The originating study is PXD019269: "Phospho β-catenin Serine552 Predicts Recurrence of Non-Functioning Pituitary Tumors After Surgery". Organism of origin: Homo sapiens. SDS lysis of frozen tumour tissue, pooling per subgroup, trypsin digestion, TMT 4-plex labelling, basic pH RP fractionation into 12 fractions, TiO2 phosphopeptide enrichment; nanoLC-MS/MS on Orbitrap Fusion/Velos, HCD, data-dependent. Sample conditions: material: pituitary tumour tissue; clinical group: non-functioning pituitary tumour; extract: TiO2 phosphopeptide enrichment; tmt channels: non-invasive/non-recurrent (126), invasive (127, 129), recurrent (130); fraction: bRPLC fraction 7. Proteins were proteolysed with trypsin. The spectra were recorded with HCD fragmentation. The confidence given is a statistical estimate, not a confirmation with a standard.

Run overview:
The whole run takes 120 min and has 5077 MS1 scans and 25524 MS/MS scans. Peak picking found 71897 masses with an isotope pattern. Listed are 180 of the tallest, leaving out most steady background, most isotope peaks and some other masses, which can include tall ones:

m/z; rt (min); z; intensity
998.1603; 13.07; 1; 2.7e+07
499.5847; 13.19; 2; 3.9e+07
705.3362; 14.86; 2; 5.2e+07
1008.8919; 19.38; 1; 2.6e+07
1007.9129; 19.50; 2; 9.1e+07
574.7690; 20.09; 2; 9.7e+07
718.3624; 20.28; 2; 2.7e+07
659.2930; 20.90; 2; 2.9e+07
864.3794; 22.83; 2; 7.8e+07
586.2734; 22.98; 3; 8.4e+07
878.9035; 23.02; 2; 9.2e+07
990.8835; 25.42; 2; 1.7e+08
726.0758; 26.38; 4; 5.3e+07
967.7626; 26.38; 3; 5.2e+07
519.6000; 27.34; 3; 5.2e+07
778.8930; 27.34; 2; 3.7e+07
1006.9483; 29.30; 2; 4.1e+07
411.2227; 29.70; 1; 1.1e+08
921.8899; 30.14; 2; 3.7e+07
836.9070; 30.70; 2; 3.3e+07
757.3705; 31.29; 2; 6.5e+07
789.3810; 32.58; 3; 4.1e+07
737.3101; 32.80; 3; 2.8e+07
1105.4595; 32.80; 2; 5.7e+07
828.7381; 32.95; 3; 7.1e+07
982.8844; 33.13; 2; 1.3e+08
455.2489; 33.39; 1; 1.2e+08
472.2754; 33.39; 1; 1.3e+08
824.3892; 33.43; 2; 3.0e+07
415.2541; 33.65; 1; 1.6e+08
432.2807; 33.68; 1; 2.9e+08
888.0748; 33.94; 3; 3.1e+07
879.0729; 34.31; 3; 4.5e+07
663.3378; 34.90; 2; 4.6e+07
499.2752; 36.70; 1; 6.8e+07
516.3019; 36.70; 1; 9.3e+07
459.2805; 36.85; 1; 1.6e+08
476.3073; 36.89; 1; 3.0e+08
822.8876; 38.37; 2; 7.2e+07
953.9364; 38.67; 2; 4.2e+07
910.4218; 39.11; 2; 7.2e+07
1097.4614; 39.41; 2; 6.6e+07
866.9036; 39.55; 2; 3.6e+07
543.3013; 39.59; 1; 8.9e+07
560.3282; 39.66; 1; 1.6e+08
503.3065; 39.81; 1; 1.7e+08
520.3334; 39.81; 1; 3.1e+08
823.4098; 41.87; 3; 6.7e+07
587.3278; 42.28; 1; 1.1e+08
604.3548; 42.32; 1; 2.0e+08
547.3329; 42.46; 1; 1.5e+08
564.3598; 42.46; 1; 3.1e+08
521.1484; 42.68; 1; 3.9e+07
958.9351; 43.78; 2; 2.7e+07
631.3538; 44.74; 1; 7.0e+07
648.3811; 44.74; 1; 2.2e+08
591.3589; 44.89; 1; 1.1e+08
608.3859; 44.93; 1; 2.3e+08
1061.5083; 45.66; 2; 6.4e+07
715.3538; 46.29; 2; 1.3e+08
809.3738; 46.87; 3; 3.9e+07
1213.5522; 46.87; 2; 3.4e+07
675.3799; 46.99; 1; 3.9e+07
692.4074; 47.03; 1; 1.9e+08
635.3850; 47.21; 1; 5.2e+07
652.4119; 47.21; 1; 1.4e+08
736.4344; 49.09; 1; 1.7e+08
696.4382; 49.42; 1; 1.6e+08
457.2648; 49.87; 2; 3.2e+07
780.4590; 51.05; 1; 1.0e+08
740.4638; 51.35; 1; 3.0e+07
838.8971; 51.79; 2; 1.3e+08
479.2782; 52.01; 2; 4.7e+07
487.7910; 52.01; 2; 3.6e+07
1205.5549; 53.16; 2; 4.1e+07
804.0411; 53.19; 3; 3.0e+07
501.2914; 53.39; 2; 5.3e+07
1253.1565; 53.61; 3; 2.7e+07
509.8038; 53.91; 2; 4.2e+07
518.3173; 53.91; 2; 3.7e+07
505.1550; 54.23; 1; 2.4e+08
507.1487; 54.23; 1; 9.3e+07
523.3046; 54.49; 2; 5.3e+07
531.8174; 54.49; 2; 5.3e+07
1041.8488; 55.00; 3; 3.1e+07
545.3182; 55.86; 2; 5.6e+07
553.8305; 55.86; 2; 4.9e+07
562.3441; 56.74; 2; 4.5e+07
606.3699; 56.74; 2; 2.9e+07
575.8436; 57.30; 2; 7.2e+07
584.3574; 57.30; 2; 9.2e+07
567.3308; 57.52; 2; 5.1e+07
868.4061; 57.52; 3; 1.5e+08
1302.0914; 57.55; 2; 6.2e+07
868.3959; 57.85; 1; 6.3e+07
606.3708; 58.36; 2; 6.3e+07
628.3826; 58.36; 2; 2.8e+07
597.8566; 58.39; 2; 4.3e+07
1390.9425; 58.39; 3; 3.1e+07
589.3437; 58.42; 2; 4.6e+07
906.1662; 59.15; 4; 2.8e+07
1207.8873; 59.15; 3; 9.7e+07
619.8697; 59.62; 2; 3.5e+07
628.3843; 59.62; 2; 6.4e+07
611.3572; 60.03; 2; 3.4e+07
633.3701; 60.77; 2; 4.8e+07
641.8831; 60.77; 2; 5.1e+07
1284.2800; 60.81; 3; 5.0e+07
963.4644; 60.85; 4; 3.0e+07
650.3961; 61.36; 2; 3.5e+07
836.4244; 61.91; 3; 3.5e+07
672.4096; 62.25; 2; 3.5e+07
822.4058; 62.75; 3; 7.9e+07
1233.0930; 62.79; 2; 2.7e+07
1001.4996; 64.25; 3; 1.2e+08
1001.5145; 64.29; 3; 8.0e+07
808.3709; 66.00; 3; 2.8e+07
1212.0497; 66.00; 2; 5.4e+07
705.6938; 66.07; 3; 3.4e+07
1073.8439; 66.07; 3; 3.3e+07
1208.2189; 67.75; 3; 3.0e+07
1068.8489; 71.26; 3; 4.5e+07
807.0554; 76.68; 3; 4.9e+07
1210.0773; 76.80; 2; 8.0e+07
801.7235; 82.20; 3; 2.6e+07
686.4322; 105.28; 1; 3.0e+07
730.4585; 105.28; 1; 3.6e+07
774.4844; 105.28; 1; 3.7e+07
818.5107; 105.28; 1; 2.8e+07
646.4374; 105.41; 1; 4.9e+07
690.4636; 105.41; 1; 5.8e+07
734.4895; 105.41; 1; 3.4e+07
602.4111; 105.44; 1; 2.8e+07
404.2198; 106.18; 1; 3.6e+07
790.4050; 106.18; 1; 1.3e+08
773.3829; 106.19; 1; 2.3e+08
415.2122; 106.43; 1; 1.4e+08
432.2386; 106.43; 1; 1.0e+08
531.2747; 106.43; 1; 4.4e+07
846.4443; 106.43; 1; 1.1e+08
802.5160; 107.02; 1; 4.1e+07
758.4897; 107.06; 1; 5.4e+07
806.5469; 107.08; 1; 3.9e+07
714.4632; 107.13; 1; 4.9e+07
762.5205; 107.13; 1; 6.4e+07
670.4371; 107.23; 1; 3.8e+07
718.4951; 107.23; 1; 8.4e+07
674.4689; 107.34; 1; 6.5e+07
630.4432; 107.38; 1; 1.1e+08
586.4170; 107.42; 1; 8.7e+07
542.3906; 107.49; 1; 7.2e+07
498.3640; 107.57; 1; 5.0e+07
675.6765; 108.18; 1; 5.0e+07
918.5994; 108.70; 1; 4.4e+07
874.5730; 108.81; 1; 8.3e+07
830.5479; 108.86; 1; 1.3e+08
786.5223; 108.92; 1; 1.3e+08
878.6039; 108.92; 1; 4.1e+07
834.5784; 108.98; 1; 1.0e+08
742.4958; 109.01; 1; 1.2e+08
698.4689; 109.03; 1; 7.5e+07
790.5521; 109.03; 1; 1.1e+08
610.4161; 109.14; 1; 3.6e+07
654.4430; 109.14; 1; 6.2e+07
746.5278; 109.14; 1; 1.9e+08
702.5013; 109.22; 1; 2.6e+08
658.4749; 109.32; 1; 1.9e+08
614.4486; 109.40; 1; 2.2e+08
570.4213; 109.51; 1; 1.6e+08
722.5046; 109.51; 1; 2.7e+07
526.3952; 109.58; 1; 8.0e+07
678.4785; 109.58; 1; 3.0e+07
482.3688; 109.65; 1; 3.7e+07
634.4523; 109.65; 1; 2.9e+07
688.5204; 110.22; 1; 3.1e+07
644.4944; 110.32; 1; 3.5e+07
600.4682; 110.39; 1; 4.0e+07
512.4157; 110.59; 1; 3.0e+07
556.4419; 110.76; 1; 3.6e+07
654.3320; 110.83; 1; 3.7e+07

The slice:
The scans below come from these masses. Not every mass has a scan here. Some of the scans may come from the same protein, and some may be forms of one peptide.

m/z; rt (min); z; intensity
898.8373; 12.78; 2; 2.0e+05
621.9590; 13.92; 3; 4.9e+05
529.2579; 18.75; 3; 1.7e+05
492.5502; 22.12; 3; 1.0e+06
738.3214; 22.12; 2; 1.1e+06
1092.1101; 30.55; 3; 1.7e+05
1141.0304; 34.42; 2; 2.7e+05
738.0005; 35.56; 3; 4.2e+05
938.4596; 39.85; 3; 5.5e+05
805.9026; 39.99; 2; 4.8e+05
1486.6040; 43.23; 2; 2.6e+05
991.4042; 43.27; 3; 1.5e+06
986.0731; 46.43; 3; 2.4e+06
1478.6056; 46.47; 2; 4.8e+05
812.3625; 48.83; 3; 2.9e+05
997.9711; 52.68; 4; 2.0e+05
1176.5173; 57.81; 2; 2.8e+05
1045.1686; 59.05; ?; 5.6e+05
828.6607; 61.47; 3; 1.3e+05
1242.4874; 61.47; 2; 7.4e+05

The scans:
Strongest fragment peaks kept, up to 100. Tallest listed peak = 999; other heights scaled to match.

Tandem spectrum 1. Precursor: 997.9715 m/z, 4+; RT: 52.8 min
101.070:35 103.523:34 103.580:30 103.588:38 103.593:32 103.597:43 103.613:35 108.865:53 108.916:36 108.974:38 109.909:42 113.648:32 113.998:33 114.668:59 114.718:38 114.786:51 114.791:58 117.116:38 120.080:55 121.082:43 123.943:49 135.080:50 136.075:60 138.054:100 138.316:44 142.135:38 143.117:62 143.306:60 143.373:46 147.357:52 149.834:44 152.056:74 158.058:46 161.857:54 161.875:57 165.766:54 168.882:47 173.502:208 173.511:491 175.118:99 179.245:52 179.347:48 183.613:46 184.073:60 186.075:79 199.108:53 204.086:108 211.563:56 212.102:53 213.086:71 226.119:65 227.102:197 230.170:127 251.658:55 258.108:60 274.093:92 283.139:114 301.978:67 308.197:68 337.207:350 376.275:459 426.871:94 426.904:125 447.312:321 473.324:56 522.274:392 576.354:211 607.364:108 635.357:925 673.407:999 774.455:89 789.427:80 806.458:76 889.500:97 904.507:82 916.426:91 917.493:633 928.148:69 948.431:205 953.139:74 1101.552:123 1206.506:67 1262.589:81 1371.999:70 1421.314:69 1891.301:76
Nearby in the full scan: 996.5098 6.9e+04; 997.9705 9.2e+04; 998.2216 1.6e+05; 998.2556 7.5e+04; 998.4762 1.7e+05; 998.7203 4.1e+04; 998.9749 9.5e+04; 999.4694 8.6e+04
Peak identities: y1 (376.275), y2 (447.312), y3 (576.354), y4 (673.407), y4^2 (337.207), y5 (774.455), b2 (522.274), b3 (635.357), b5 (789.427), b6 (917.493), a3 (607.364), a6 (889.500), internal PT (199.108), internal QP (226.119), internal EP (227.102), internal PGQ (283.139), internal PPL (308.197), immonium Q (101.070), immonium Y (136.075), whole tag (230.170)
Likeliest peptide: [TMT6plex]-EYIPGQPPLS[Phospho]QSSDSS[Phospho]PTRNSEPAGLETPEAK[TMT6plex] selected as M+1, speculative, 15% or [TMT6plex]-EYIPGQPPLSQSS[Phospho]DSS[Phospho]PTRNSEPAGLETPEAK[TMT6plex] selected as M+1, speculative, 10% or [TMT6plex]-EYIPGQPPLSQS[Phospho]SDSS[Phospho]PTRNSEPAGLETPEAK[TMT6plex] selected as M+1, speculative, 10% or [TMT6plex]-EYIPGQPPLSQSSDS[Phospho]S[Phospho]PTRNSEPAGLETPEAK[TMT6plex] selected as M+1, speculative, 10% or none of these, tentative, 55%
The site of the modification is ambiguous.

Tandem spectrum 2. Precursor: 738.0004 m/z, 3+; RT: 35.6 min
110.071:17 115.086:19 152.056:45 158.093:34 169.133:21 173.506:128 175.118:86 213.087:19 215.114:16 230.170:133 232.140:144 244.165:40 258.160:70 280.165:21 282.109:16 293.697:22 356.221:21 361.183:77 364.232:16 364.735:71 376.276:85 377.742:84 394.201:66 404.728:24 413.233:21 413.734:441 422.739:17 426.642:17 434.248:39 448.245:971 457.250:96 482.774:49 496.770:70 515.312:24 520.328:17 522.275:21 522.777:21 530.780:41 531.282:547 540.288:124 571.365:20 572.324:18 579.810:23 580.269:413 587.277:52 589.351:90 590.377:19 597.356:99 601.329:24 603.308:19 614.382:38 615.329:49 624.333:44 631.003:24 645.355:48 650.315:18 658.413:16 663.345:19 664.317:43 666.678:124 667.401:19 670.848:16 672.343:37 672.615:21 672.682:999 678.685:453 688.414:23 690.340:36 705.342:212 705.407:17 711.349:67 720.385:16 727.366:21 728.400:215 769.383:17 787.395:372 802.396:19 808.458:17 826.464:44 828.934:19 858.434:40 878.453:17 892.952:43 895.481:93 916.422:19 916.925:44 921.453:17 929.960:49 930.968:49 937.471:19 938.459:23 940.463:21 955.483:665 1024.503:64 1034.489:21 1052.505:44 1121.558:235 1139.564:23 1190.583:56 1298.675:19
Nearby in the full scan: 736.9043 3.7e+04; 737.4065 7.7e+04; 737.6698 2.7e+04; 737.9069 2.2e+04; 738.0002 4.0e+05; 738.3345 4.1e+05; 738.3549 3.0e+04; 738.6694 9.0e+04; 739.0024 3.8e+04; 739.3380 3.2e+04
Peak identities: y1 (175.118), y2 (232.140), y3 (361.183), y5 (603.308), y6 (690.340), y7 (787.395), y7^2 (394.201), y8 (858.434), y9 (955.483), b2 (515.312), b2^2 (258.160), b3 (614.382), b4^2 (356.221), b5 (826.464), b5^2 (413.734), y1-NH3 (158.093), y2-NH3 (215.114), y7-H2O (769.383), y9-H2O (937.471), y9-NH3 (938.459), y10-H3PO4 (1024.503), y11-H3PO4 (1121.558), b3-NH3 (597.356), b5-H2O (808.458), b5-H2O^2 (404.728), b6-H3PO4 (895.481), b6-H3PO4^2 (448.245), b7-H3PO4^2 (496.770), b8-H3PO4^2 (580.269), b10-H3PO4^2 (664.317), prec-H3PO4^3 (705.342), internal PD (213.087), whole tag (230.170)
Likeliest peptide: [TMT6plex]-ERVPDS[Phospho]PS[Phospho]PAPSLEEGR, firm, 99%

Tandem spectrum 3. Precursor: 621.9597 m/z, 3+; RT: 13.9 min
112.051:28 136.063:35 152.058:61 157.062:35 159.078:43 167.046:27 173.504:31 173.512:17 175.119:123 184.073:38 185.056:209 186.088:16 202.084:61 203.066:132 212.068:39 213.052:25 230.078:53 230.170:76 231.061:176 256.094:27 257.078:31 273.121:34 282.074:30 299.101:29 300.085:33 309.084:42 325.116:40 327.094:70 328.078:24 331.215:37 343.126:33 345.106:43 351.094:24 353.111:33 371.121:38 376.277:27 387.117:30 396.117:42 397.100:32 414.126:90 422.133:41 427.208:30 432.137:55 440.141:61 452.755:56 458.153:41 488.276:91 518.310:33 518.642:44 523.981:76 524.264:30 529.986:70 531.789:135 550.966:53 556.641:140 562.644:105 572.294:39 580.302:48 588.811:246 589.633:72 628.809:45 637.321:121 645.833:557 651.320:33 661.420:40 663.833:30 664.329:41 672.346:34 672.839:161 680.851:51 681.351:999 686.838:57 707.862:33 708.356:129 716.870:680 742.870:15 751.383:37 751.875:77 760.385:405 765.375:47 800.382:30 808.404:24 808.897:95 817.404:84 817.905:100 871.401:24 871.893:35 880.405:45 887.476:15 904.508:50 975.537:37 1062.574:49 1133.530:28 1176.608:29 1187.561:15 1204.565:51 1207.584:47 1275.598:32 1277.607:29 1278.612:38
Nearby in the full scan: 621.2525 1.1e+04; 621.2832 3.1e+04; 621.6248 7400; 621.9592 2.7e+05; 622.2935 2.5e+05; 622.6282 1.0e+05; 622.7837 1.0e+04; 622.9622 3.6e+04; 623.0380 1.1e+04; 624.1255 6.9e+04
Peak identities: y1 (175.119), y3 (661.420), y3^2 (331.215), y5 (904.508), y5^2 (452.755), y6 (975.537), y6^2 (488.276), y7 (1062.574), y7^2 (531.789), y8 (1176.608), y8^2 (588.811), y9^2 (645.833), y10^2 (681.351), y11^2 (716.870), y12^2 (760.385), y13^2 (817.404), b2 (231.061), b3 (345.106), b4 (432.137), y5-NH3 (887.476), y8-NH3^2 (580.302), y9-NH3^2 (637.321), y10-H2O^2 (672.346), y10-NH3^2 (672.839), y11-H2O^2 (707.862), y11-NH3^2 (708.356), y12-H2O^2 (751.383), y12-NH3^2 (751.875), y13-H2O^2 (808.404), y13-NH3^2 (808.897), b2-H2O (213.052), b3-H2O (327.094), b3-NH3 (328.078), b4-H2O (414.126), a2 (203.066), internal SA (159.078), internal NS-H2O (184.073), internal AN (186.088), internal NS (202.084), internal DN (230.078), internal NSA (273.121), whole tag (230.170), y13^2+i (817.905)
Likeliest peptide: DDNSAANNSANEK[TMT6plex]ER, firm, 99%

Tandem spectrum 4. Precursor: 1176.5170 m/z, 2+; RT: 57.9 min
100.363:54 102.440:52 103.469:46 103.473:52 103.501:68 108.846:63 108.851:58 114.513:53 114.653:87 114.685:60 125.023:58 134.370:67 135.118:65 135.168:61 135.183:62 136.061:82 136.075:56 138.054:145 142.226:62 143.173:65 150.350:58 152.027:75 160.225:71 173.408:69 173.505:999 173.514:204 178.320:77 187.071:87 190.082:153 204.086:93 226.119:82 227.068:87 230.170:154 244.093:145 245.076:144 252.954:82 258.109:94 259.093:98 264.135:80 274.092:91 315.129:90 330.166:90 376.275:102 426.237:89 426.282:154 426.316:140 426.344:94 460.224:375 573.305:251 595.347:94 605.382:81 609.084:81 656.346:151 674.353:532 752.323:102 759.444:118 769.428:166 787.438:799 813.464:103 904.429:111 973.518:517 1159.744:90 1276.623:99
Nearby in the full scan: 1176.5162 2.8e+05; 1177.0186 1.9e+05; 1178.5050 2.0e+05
Peak identities: y2 (190.082), b2 (460.224), b3 (573.305), b4 (674.353), b5 (787.438), b6 (973.518), b9 (1276.623), b4-H2O (656.346), b5-H2O (769.428), a5 (759.444), internal GEG (244.093), internal EAG (258.109), internal AGEG (315.129), internal N[Deamidated]LT (330.166), whole tag (230.170)
Likeliest peptide: [TMT6plex]-DN[Deamidated]LTLWTSDQQDEEAGEGN, good, 85% or none of these, speculative, 15%

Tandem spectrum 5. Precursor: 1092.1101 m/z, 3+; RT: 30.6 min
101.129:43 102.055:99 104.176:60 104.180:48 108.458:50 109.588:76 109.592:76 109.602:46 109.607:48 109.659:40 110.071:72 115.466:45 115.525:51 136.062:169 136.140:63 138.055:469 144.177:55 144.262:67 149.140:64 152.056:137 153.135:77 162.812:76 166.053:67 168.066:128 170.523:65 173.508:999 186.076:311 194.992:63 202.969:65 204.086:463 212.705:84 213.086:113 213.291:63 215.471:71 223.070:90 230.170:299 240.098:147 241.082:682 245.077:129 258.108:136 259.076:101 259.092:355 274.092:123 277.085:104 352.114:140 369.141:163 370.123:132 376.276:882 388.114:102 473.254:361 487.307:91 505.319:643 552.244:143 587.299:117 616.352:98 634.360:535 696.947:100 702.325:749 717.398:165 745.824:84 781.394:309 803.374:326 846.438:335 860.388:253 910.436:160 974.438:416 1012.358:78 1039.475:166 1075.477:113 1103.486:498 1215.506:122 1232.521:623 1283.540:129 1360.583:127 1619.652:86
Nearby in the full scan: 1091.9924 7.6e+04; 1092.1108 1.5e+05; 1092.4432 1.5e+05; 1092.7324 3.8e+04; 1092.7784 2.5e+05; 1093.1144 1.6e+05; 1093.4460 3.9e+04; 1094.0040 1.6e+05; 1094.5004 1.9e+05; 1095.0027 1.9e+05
Peak identities: y1 (376.276), y2 (505.319), y3 (634.360), y4 (781.394), y5 (910.436), y6 (1039.475), y8 (1283.540), b2 (473.254), b3 (587.299), b4 (702.325), b5 (803.374), b6 (860.388), b7 (974.438), b8 (1103.486), b9 (1232.521), b10 (1360.583), y2-H2O (487.307), y3-H2O (616.352), y4-CH4SO (717.398), y5-CH4SO (846.438), b9-NH3 (1215.506), internal EQ-H2O (240.098), internal EE-H2O (241.082), internal ED (245.077), internal EQ (258.108), internal EM[Oxidation]-H2O (259.076), internal EE (259.092), internal EM[Oxidation] (277.085), immonium E (102.055), whole tag (230.170)
Likeliest peptide: [TMT6plex]-QDNDTGNEEQEEEEDDEEEM[Oxidation]EEK[TMT6plex], firm, 99%

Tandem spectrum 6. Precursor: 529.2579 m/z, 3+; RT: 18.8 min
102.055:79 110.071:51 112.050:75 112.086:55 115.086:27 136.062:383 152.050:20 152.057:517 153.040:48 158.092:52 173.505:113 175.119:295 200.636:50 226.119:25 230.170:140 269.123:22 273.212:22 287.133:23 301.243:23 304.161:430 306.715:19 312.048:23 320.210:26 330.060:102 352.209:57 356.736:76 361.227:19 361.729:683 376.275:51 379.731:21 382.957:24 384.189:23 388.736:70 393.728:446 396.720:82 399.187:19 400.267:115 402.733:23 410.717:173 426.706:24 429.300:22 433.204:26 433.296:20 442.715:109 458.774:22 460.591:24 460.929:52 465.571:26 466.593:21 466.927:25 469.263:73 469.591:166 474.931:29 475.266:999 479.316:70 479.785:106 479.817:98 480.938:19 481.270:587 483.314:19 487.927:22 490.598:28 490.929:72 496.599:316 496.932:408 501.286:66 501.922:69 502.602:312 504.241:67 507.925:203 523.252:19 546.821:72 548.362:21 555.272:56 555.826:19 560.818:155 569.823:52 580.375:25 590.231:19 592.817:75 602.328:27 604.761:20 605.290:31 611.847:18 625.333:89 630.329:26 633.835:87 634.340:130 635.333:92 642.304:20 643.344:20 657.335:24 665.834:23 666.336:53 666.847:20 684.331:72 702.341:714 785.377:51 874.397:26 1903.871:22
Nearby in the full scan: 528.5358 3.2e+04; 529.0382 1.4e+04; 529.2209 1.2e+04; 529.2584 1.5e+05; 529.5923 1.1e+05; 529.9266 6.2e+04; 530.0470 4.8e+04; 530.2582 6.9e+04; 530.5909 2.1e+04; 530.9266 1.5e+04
Peak identities: y1 (175.119), y2 (304.161), y3 (433.204), y4 (504.241), y5 (605.290), y6 (702.341), b3^2 (352.209), b4^2 (442.715), y1-NH3 (158.092), y2-NH3 (287.133), y6-H2O (684.331), y7-H3PO4 (785.377), b2-CH4SO (483.314), b4-H3PO4^2 (393.728), b8-H3PO4^2 (592.817), b9-H3PO4^2 (657.335), prec-H3PO4^3 (496.599), prec-CH4SO^3 (507.925), prec-H2O^3 (523.252), internal PTAE (399.187), immonium E (102.055), immonium R-NH3 (112.086), whole tag (230.170), prec-H3PO4^3+i (496.932)
Likeliest peptide: [Acetyl]-M[Oxidation]K[TMT6plex]RT[Phospho]PTAEER, firm, 99%

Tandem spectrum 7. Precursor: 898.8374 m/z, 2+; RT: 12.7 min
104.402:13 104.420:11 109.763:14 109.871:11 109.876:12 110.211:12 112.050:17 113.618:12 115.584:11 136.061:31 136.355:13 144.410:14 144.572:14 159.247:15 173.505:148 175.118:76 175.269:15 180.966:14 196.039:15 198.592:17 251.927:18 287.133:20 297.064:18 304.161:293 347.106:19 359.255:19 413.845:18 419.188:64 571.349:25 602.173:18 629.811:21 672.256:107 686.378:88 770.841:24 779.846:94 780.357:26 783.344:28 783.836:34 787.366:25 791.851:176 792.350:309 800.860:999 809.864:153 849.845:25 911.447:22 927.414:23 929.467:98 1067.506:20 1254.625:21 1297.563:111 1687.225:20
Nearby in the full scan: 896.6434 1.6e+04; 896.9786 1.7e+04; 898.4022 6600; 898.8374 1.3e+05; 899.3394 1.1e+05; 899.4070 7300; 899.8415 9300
Peak identities: y1 (175.118), y2 (304.161), y3 (419.188), b3 (571.349), b4 (686.378), b6 (929.467), y2-NH3 (287.133), b6-H2O (911.447), prec-H3PO4^2 (849.845)
Likeliest peptide: [TMT6plex]-ANRDQDS[Phospho]S[Phospho]DDER, firm, 99%

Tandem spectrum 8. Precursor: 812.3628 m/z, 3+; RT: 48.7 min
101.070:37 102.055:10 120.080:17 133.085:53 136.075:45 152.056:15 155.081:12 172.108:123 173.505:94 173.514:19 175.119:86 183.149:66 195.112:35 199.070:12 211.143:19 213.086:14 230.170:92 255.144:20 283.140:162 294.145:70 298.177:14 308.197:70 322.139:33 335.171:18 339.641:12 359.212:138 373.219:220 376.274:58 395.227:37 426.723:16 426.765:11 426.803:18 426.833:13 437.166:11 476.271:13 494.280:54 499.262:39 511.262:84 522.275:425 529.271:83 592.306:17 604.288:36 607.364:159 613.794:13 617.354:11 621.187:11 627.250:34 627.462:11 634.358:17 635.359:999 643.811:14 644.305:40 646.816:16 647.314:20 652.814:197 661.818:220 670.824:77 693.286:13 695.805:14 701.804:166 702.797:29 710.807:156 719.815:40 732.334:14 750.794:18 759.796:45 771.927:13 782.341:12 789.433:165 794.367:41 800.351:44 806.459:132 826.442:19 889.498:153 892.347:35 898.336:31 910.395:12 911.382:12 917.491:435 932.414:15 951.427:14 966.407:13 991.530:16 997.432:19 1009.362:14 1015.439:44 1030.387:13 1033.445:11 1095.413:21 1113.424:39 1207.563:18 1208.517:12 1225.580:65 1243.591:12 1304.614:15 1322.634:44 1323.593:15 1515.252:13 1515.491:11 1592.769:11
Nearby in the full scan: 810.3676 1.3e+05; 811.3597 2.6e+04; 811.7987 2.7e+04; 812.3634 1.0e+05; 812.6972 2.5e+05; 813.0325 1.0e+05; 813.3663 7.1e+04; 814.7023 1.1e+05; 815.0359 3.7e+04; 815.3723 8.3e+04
Peak identities: y1 (175.119), y3 (373.219), y5 (627.250), y13^2 (759.796), b1 (359.212), b2 (522.275), b3 (635.359), b5 (789.433), b6 (917.491), y5-H3PO4 (529.271), y6-H3PO4 (644.305), y8-H3PO4 (898.336), y10-H3PO4 (1113.424), y13-H3PO4^2 (710.807), y13-H2O^2 (750.794), y16-NH3^2 (892.347), b3-H2O (617.354), a2 (494.280), a3 (607.364), a6 (889.498), internal PG (155.081), internal IP-CO (183.149), internal PP (195.112), internal IP (211.143), internal PGQ (283.140), internal PLS (298.177), internal PPL (308.197), internal PPLS (395.227), immonium Q (101.070), immonium E (102.055), immonium Y (136.075), whole tag (230.170)
Likeliest peptide: [TMT6plex]-EYIPGQPPLSQSS[Phospho]DSS[Phospho]PTR, tentative, 45% or [TMT6plex]-EYIPGQPPLSQS[Phospho]SDSS[Phospho]PTR, speculative, 30% or [TMT6plex]-EYIPGQPPLSQSS[Phospho]DS[Phospho]SPTR, speculative, 10% or [TMT6plex]-EYIPGQPPLSQS[Phospho]SDS[Phospho]SPTR, speculative, 5%
The site of the modification is ambiguous.

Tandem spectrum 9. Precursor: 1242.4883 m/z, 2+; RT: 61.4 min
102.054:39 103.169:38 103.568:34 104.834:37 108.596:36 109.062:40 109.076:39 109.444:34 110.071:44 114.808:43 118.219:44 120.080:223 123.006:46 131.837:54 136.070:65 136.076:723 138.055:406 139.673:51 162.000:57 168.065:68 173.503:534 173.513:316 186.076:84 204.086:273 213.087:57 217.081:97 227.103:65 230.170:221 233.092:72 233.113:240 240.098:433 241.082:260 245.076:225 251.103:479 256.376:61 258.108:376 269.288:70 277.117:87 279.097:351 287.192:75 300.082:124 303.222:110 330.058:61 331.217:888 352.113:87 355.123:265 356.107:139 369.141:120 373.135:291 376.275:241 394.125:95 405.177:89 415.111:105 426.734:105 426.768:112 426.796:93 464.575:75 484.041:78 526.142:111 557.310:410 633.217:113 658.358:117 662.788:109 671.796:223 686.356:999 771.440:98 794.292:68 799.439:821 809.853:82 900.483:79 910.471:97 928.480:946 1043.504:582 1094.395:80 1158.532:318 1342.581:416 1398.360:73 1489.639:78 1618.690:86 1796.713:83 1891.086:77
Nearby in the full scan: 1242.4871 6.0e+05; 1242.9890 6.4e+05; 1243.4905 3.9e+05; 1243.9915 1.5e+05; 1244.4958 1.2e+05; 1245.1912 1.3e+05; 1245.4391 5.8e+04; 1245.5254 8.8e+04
Peak identities: y2 (233.113), b1 (331.217), b3 (557.310), b4 (686.356), b5 (799.439), b6 (928.480), b7 (1043.504), b8 (1158.532), b6-H2O (910.471), b10-H3PO4 (1342.581), b11-H3PO4 (1489.639), b12-H3PO4 (1618.690), a1 (303.222), a4 (658.358), a5 (771.440), a6 (900.483), internal ED-CO (217.081), internal PE (227.103), internal EQ-H2O (240.098), internal ED (245.076), internal DY-CO (251.103), internal EQ (258.108), internal FE (277.117), internal DY (279.097), internal QED-H2O (355.123), internal QED (373.135), internal DYD (394.125), internal FEQ (405.177), immonium E (102.054), immonium F (120.080), immonium Y (136.076), whole tag (230.170)
Likeliest peptide: [TMT6plex]-TPEELEDDS[Phospho]DFEQEDYDV, firm, 99%

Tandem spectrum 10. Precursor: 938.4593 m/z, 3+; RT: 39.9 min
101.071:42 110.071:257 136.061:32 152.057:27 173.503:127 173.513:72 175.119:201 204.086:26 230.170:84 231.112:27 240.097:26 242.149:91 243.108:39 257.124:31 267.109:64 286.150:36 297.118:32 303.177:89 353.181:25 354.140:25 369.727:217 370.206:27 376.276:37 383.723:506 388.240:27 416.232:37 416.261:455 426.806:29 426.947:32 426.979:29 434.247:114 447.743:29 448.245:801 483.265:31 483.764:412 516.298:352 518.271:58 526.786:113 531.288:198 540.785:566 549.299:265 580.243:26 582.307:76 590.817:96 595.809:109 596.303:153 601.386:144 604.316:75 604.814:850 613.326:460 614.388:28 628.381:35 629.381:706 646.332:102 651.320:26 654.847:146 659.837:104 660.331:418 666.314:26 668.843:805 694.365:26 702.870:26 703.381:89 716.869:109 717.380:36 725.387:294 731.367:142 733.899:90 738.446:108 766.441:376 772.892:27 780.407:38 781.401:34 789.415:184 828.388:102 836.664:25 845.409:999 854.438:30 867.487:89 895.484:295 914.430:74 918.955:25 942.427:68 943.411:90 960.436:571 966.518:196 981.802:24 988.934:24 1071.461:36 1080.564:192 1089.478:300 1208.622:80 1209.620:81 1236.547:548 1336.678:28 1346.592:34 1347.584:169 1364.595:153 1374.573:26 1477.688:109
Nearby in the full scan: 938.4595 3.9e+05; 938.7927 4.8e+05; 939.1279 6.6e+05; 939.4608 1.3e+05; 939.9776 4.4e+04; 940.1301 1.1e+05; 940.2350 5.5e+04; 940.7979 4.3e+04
Peak identities: y1 (175.119), y2 (303.177), y3 (416.261), y4 (531.288), y5 (660.331), y6 (731.367), y7 (845.409), y8 (960.436), y9 (1089.478), y10 (1236.547), y11 (1364.595), y12 (1477.688), b2 (388.240), b3 (516.298), b4 (629.381), b5 (766.441), b5^2 (383.723), b6 (895.484), b6^2 (448.245), b7 (966.518), b7^2 (483.764), b8 (1080.564), b8^2 (540.785), b9 (1208.622), b9^2 (604.814), b10 (1336.678), b10^2 (668.843), b11^2 (725.387), b12^2 (789.415), y2-NH3 (286.150), y7-NH3 (828.388), y8-H2O (942.427), y8-NH3 (943.411), y9-H2O (1071.461), y11-H2O (1346.592), y11-NH3 (1347.584), b9-H2O^2 (595.809), b9-NH3^2 (596.303), b10-H2O^2 (659.837), b11-NH3^2 (716.869), b12-H2O^2 (780.407), b13-NH3^2 (854.438), b14-NH3^2 (918.955), a4 (601.386), a5 (738.446), a6 (867.487), internal QL (242.149), internal NQ (243.108), internal QQ (257.124), internal HE (267.109), internal QQL (370.206), immonium Q (101.071), immonium H (110.071), whole tag (230.170), b9+i (1209.620)
Likeliest peptide: [TMT6plex]-GTQLHEANQQLQFEN[Deamidated]NAEDLQR, firm, 99%

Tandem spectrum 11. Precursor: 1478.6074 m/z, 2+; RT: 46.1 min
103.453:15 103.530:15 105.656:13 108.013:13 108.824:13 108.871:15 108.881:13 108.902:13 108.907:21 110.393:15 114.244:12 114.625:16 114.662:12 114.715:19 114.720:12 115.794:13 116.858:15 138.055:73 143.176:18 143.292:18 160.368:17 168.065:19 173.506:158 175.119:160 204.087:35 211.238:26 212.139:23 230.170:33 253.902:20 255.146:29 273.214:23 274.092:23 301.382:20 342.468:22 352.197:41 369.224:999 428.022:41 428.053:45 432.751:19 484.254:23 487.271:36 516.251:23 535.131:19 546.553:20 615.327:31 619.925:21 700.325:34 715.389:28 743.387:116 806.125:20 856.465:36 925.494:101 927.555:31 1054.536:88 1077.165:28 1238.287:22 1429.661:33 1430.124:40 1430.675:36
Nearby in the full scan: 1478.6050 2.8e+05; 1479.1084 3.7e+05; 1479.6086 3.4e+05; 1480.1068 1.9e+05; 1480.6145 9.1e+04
Peak identities: y1 (175.119), y3 (369.224), y4 (484.254), y6 (700.325), b3 (487.271), b4 (615.327), b5 (743.387), b6 (856.465), y2-NH3 (255.146), y3-NH3 (352.197), b7-H3PO4 (925.494), b8-H3PO4 (1054.536), a1 (273.214), a5 (715.389), whole tag (230.170)
Likeliest peptide: [TMT6plex]-AGEQQLS[Phospho]EPEDMEMEAGDTDDPPR, good, 90%

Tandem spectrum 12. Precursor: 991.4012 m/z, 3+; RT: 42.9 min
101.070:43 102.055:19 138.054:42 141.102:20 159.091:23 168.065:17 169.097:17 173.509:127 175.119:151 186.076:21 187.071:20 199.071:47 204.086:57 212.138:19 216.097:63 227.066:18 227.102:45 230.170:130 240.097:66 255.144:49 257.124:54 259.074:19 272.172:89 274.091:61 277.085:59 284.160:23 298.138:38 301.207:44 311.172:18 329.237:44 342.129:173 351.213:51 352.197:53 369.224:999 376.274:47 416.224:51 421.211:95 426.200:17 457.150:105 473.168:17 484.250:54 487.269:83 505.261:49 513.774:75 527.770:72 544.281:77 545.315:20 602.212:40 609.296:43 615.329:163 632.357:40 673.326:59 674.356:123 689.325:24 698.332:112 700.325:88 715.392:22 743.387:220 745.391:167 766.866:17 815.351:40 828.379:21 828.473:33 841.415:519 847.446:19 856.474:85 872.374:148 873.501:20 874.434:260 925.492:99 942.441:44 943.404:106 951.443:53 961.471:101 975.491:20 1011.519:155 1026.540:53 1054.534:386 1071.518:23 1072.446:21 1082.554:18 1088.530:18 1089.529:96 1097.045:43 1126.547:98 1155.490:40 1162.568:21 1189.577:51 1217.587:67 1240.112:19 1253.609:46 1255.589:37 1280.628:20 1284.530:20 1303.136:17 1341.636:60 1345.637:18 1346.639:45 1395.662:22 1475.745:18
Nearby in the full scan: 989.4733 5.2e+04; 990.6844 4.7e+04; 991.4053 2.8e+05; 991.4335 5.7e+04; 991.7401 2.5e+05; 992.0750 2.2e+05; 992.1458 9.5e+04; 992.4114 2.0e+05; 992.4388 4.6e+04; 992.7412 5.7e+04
Against scan 11, the neutral mass is about 15.98 Da heavier. Recurring here: scan 11's b3, b4, b5, b6, y1, y3, y4 and y6.
Peak identities: y1 (175.119), y2 (272.172), y3 (369.224), y4 (484.250), y6 (700.325), y7 (815.351), y8 (872.374), y9 (943.404), y10 (1072.446), b1 (301.207), b3 (487.269), b4 (615.329), b5 (743.387), b6 (856.474), y2-NH3 (255.144), y3-H2O (351.213), y3-NH3 (352.197), y11-CH4SO (1155.490), y12-CH4SO (1284.530), b7-H3PO4 (925.492), b8-H3PO4 (1054.534), b10-H3PO4 (1280.628), b11-H3PO4 (1395.662), a5 (715.392), a6 (828.473), internal PED (342.129), internal PEDM (473.168), internal PEDME (602.212), immonium Q (101.070), immonium E (102.055), whole tag (230.170)
Likeliest peptide: [TMT6plex]-AGEQQLS[Phospho]EPEDMEM[Oxidation]EAGDTDDPPR, fair, 80% or [TMT6plex]-AGEQQLS[Phospho]EPEDM[Oxidation]EMEAGDTDDPPR, speculative, 15%
The site of the modification is ambiguous.

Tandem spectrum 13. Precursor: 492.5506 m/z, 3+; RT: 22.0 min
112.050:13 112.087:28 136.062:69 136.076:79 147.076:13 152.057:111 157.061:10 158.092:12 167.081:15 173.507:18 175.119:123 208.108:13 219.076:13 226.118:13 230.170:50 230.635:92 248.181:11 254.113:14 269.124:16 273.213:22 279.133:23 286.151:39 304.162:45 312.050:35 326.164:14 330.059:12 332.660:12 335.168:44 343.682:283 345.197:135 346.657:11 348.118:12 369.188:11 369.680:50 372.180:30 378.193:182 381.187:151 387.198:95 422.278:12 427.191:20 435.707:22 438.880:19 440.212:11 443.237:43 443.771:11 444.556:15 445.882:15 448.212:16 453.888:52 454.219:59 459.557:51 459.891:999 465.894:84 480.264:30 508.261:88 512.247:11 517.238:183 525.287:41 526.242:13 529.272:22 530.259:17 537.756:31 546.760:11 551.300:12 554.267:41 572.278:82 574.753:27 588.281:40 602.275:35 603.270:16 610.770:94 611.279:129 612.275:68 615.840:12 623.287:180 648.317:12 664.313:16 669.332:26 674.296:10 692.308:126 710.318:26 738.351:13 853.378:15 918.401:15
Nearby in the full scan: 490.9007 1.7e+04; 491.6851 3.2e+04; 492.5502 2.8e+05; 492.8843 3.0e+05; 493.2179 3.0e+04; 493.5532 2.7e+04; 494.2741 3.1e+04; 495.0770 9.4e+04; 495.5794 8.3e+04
Peak identities: y1 (175.119), y2 (304.162), y3^2 (230.635), y5^2 (343.682), b1 (345.197), b2 (508.261), b3 (623.287), y1-NH3 (158.092), y2-H2O (286.151), y3-NH3 (443.237), y4-NH3 (572.278), y5-NH3 (669.332), y5-NH3^2 (335.168), y6-H3PO4^2 (378.193), y7-H3PO4^2 (435.707), y8-H3PO4^2 (517.238), b4-H3PO4 (692.308), b6-H3PO4 (918.401), b7-H3PO4^2 (537.756), b8-H3PO4^2 (602.275), a2 (480.264), prec-H3PO4^3 (459.891), internal PERE (512.247), immonium R-NH3 (112.087), immonium Y (136.076), whole tag (230.170)
Likeliest peptide: [TMT6plex]-DYDS[Phospho]PERER, firm, 99%

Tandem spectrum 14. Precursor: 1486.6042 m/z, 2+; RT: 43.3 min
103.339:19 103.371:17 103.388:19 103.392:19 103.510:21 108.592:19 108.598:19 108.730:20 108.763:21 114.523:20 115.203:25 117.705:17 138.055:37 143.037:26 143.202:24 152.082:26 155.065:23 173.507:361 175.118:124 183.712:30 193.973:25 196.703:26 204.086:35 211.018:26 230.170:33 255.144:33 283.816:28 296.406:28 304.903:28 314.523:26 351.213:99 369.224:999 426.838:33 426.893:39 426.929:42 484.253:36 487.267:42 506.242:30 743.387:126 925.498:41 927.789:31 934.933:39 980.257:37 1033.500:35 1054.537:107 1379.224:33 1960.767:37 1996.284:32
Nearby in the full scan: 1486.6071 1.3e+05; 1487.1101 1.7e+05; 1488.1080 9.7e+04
Peak identities: y1 (175.118), y3 (369.224), y4 (484.253), b3 (487.267), b5 (743.387), y2-NH3 (255.144), y3-H2O (351.213), b7-H3PO4 (925.498), b8-H3PO4 (1054.537), whole tag (230.170)
Likeliest peptide: [TMT6plex]-AGEQQLS[Phospho]EPEDM[Oxidation]EMEAGDTDDPPR, tentative, 45% or [TMT6plex]-AGEQQLS[Phospho]EPEDMEM[Oxidation]EAGDTDDPPR, speculative, 35% or none of these, speculative, 20%
The site of the modification is ambiguous.

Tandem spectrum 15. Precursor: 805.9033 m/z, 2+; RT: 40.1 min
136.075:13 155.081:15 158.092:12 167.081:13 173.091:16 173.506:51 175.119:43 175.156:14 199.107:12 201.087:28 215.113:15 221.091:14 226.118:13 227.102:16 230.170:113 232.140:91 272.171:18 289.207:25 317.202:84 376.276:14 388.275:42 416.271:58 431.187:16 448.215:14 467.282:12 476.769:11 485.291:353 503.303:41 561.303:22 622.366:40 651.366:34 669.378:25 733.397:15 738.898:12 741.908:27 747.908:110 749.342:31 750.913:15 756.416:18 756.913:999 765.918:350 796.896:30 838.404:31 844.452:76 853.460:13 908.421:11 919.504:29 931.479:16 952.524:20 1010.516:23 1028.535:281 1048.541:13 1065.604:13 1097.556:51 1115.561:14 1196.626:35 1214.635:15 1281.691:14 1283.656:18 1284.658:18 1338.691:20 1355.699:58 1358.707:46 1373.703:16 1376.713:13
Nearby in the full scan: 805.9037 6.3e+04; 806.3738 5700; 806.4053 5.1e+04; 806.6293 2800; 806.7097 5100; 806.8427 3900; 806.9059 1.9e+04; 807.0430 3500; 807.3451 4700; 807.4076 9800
Peak identities: y1 (175.119), y2 (232.140), y4 (448.215), y5 (561.303), y8 (844.452), y9 (931.479), y10 (1028.535), b1 (317.202), b2 (416.271), y1-NH3 (158.092), y2-NH3 (215.113), y4-NH3 (431.187), y11-H3PO4 (1097.556), y12-H3PO4 (1196.626), b3-H3PO4 (485.291), b5-H3PO4 (669.378), b5-H2O (749.342), b7-H3PO4 (853.460), b8-H3PO4 (952.524), b9-H3PO4 (1065.604), b11-H3PO4 (1281.691), a1 (289.207), a2 (388.275), prec-H3PO4^2 (756.913), prec-H2O^2 (796.896), whole tag (230.170)
Likeliest peptide: [TMT6plex]-SVS[Phospho]PSPSVLSEGR, firm, 99%

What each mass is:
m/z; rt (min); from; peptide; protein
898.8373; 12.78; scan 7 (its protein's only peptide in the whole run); [TMT6plex]-ANRDQDS[Phospho]S[Phospho]DDER; DCAF8 (rests on one peptide)
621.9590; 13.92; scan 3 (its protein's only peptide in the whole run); DDNSAANNSANEK[TMT6plex]ER; EIF4G2 (rests on one peptide)
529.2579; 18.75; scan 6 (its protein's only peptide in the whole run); [Acetyl]-M[Oxidation]K[TMT6plex]RT[Phospho]PTAEER; FTO (rests on one peptide)
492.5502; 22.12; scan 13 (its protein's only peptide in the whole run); [TMT6plex]-DYDS[Phospho]PERER; RBM5 (rests on one peptide)
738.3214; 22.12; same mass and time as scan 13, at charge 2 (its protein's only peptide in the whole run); [TMT6plex]-DYDS[Phospho]PERER; RBM5 (rests on one peptide)
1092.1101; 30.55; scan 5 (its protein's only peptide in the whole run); [TMT6plex]-QDNDTGNEEQEEEEDDEEEM[Oxidation]EEK[TMT6plex]; DDX10 (rests on one peptide)
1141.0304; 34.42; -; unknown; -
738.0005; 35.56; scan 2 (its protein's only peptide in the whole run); [TMT6plex]-ERVPDS[Phospho]PS[Phospho]PAPSLEEGR; DACH1 (rests on one peptide)
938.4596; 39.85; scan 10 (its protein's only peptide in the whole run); [TMT6plex]-GTQLHEANQQLQFEN[Deamidated]NAEDLQR; SPTA1 (rests on one peptide)
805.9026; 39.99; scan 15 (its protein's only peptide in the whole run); [TMT6plex]-SVS[Phospho]PSPSVLSEGR; CADPS2 (rests on one peptide)
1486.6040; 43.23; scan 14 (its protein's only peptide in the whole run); [TMT6plex]-AGEQQLS[Phospho]EPEDM[Oxidation]EMEAGDTDDPPR (only a guess); USP7, if the peptide is right (rests on one peptide)
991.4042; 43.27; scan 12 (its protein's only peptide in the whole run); [TMT6plex]-AGEQQLS[Phospho]EPEDMEM[Oxidation]EAGDTDDPPR (site uncertain); USP7 (rests on one peptide)
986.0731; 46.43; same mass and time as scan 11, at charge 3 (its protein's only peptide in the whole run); [TMT6plex]-AGEQQLS[Phospho]EPEDMEMEAGDTDDPPR; USP7 (rests on one peptide)
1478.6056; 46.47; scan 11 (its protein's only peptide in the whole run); [TMT6plex]-AGEQQLS[Phospho]EPEDMEMEAGDTDDPPR; USP7 (rests on one peptide)
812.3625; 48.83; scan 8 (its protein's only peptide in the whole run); [TMT6plex]-EYIPGQPPLSQSS[Phospho]DSS[Phospho]PTR (site uncertain); EPRS1 (rests on one peptide)
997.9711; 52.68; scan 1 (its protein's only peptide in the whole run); [TMT6plex]-EYIPGQPPLS[Phospho]QSSDSS[Phospho]PTRNSEPAGLETPEAK[TMT6plex] selected as M+1 (only a guess); EPRS1, if the peptide is right (rests on one peptide)
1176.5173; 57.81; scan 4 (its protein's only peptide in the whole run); [TMT6plex]-DN[Deamidated]LTLWTSDQQDEEAGEGN; YWHAH (rests on one peptide)
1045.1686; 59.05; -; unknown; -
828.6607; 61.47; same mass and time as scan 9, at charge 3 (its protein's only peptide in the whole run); [TMT6plex]-TPEELEDDS[Phospho]DFEQEDYDV; CTNNA2 (rests on one peptide)
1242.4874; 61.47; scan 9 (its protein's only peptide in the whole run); [TMT6plex]-TPEELEDDS[Phospho]DFEQEDYDV; CTNNA2 (rests on one peptide)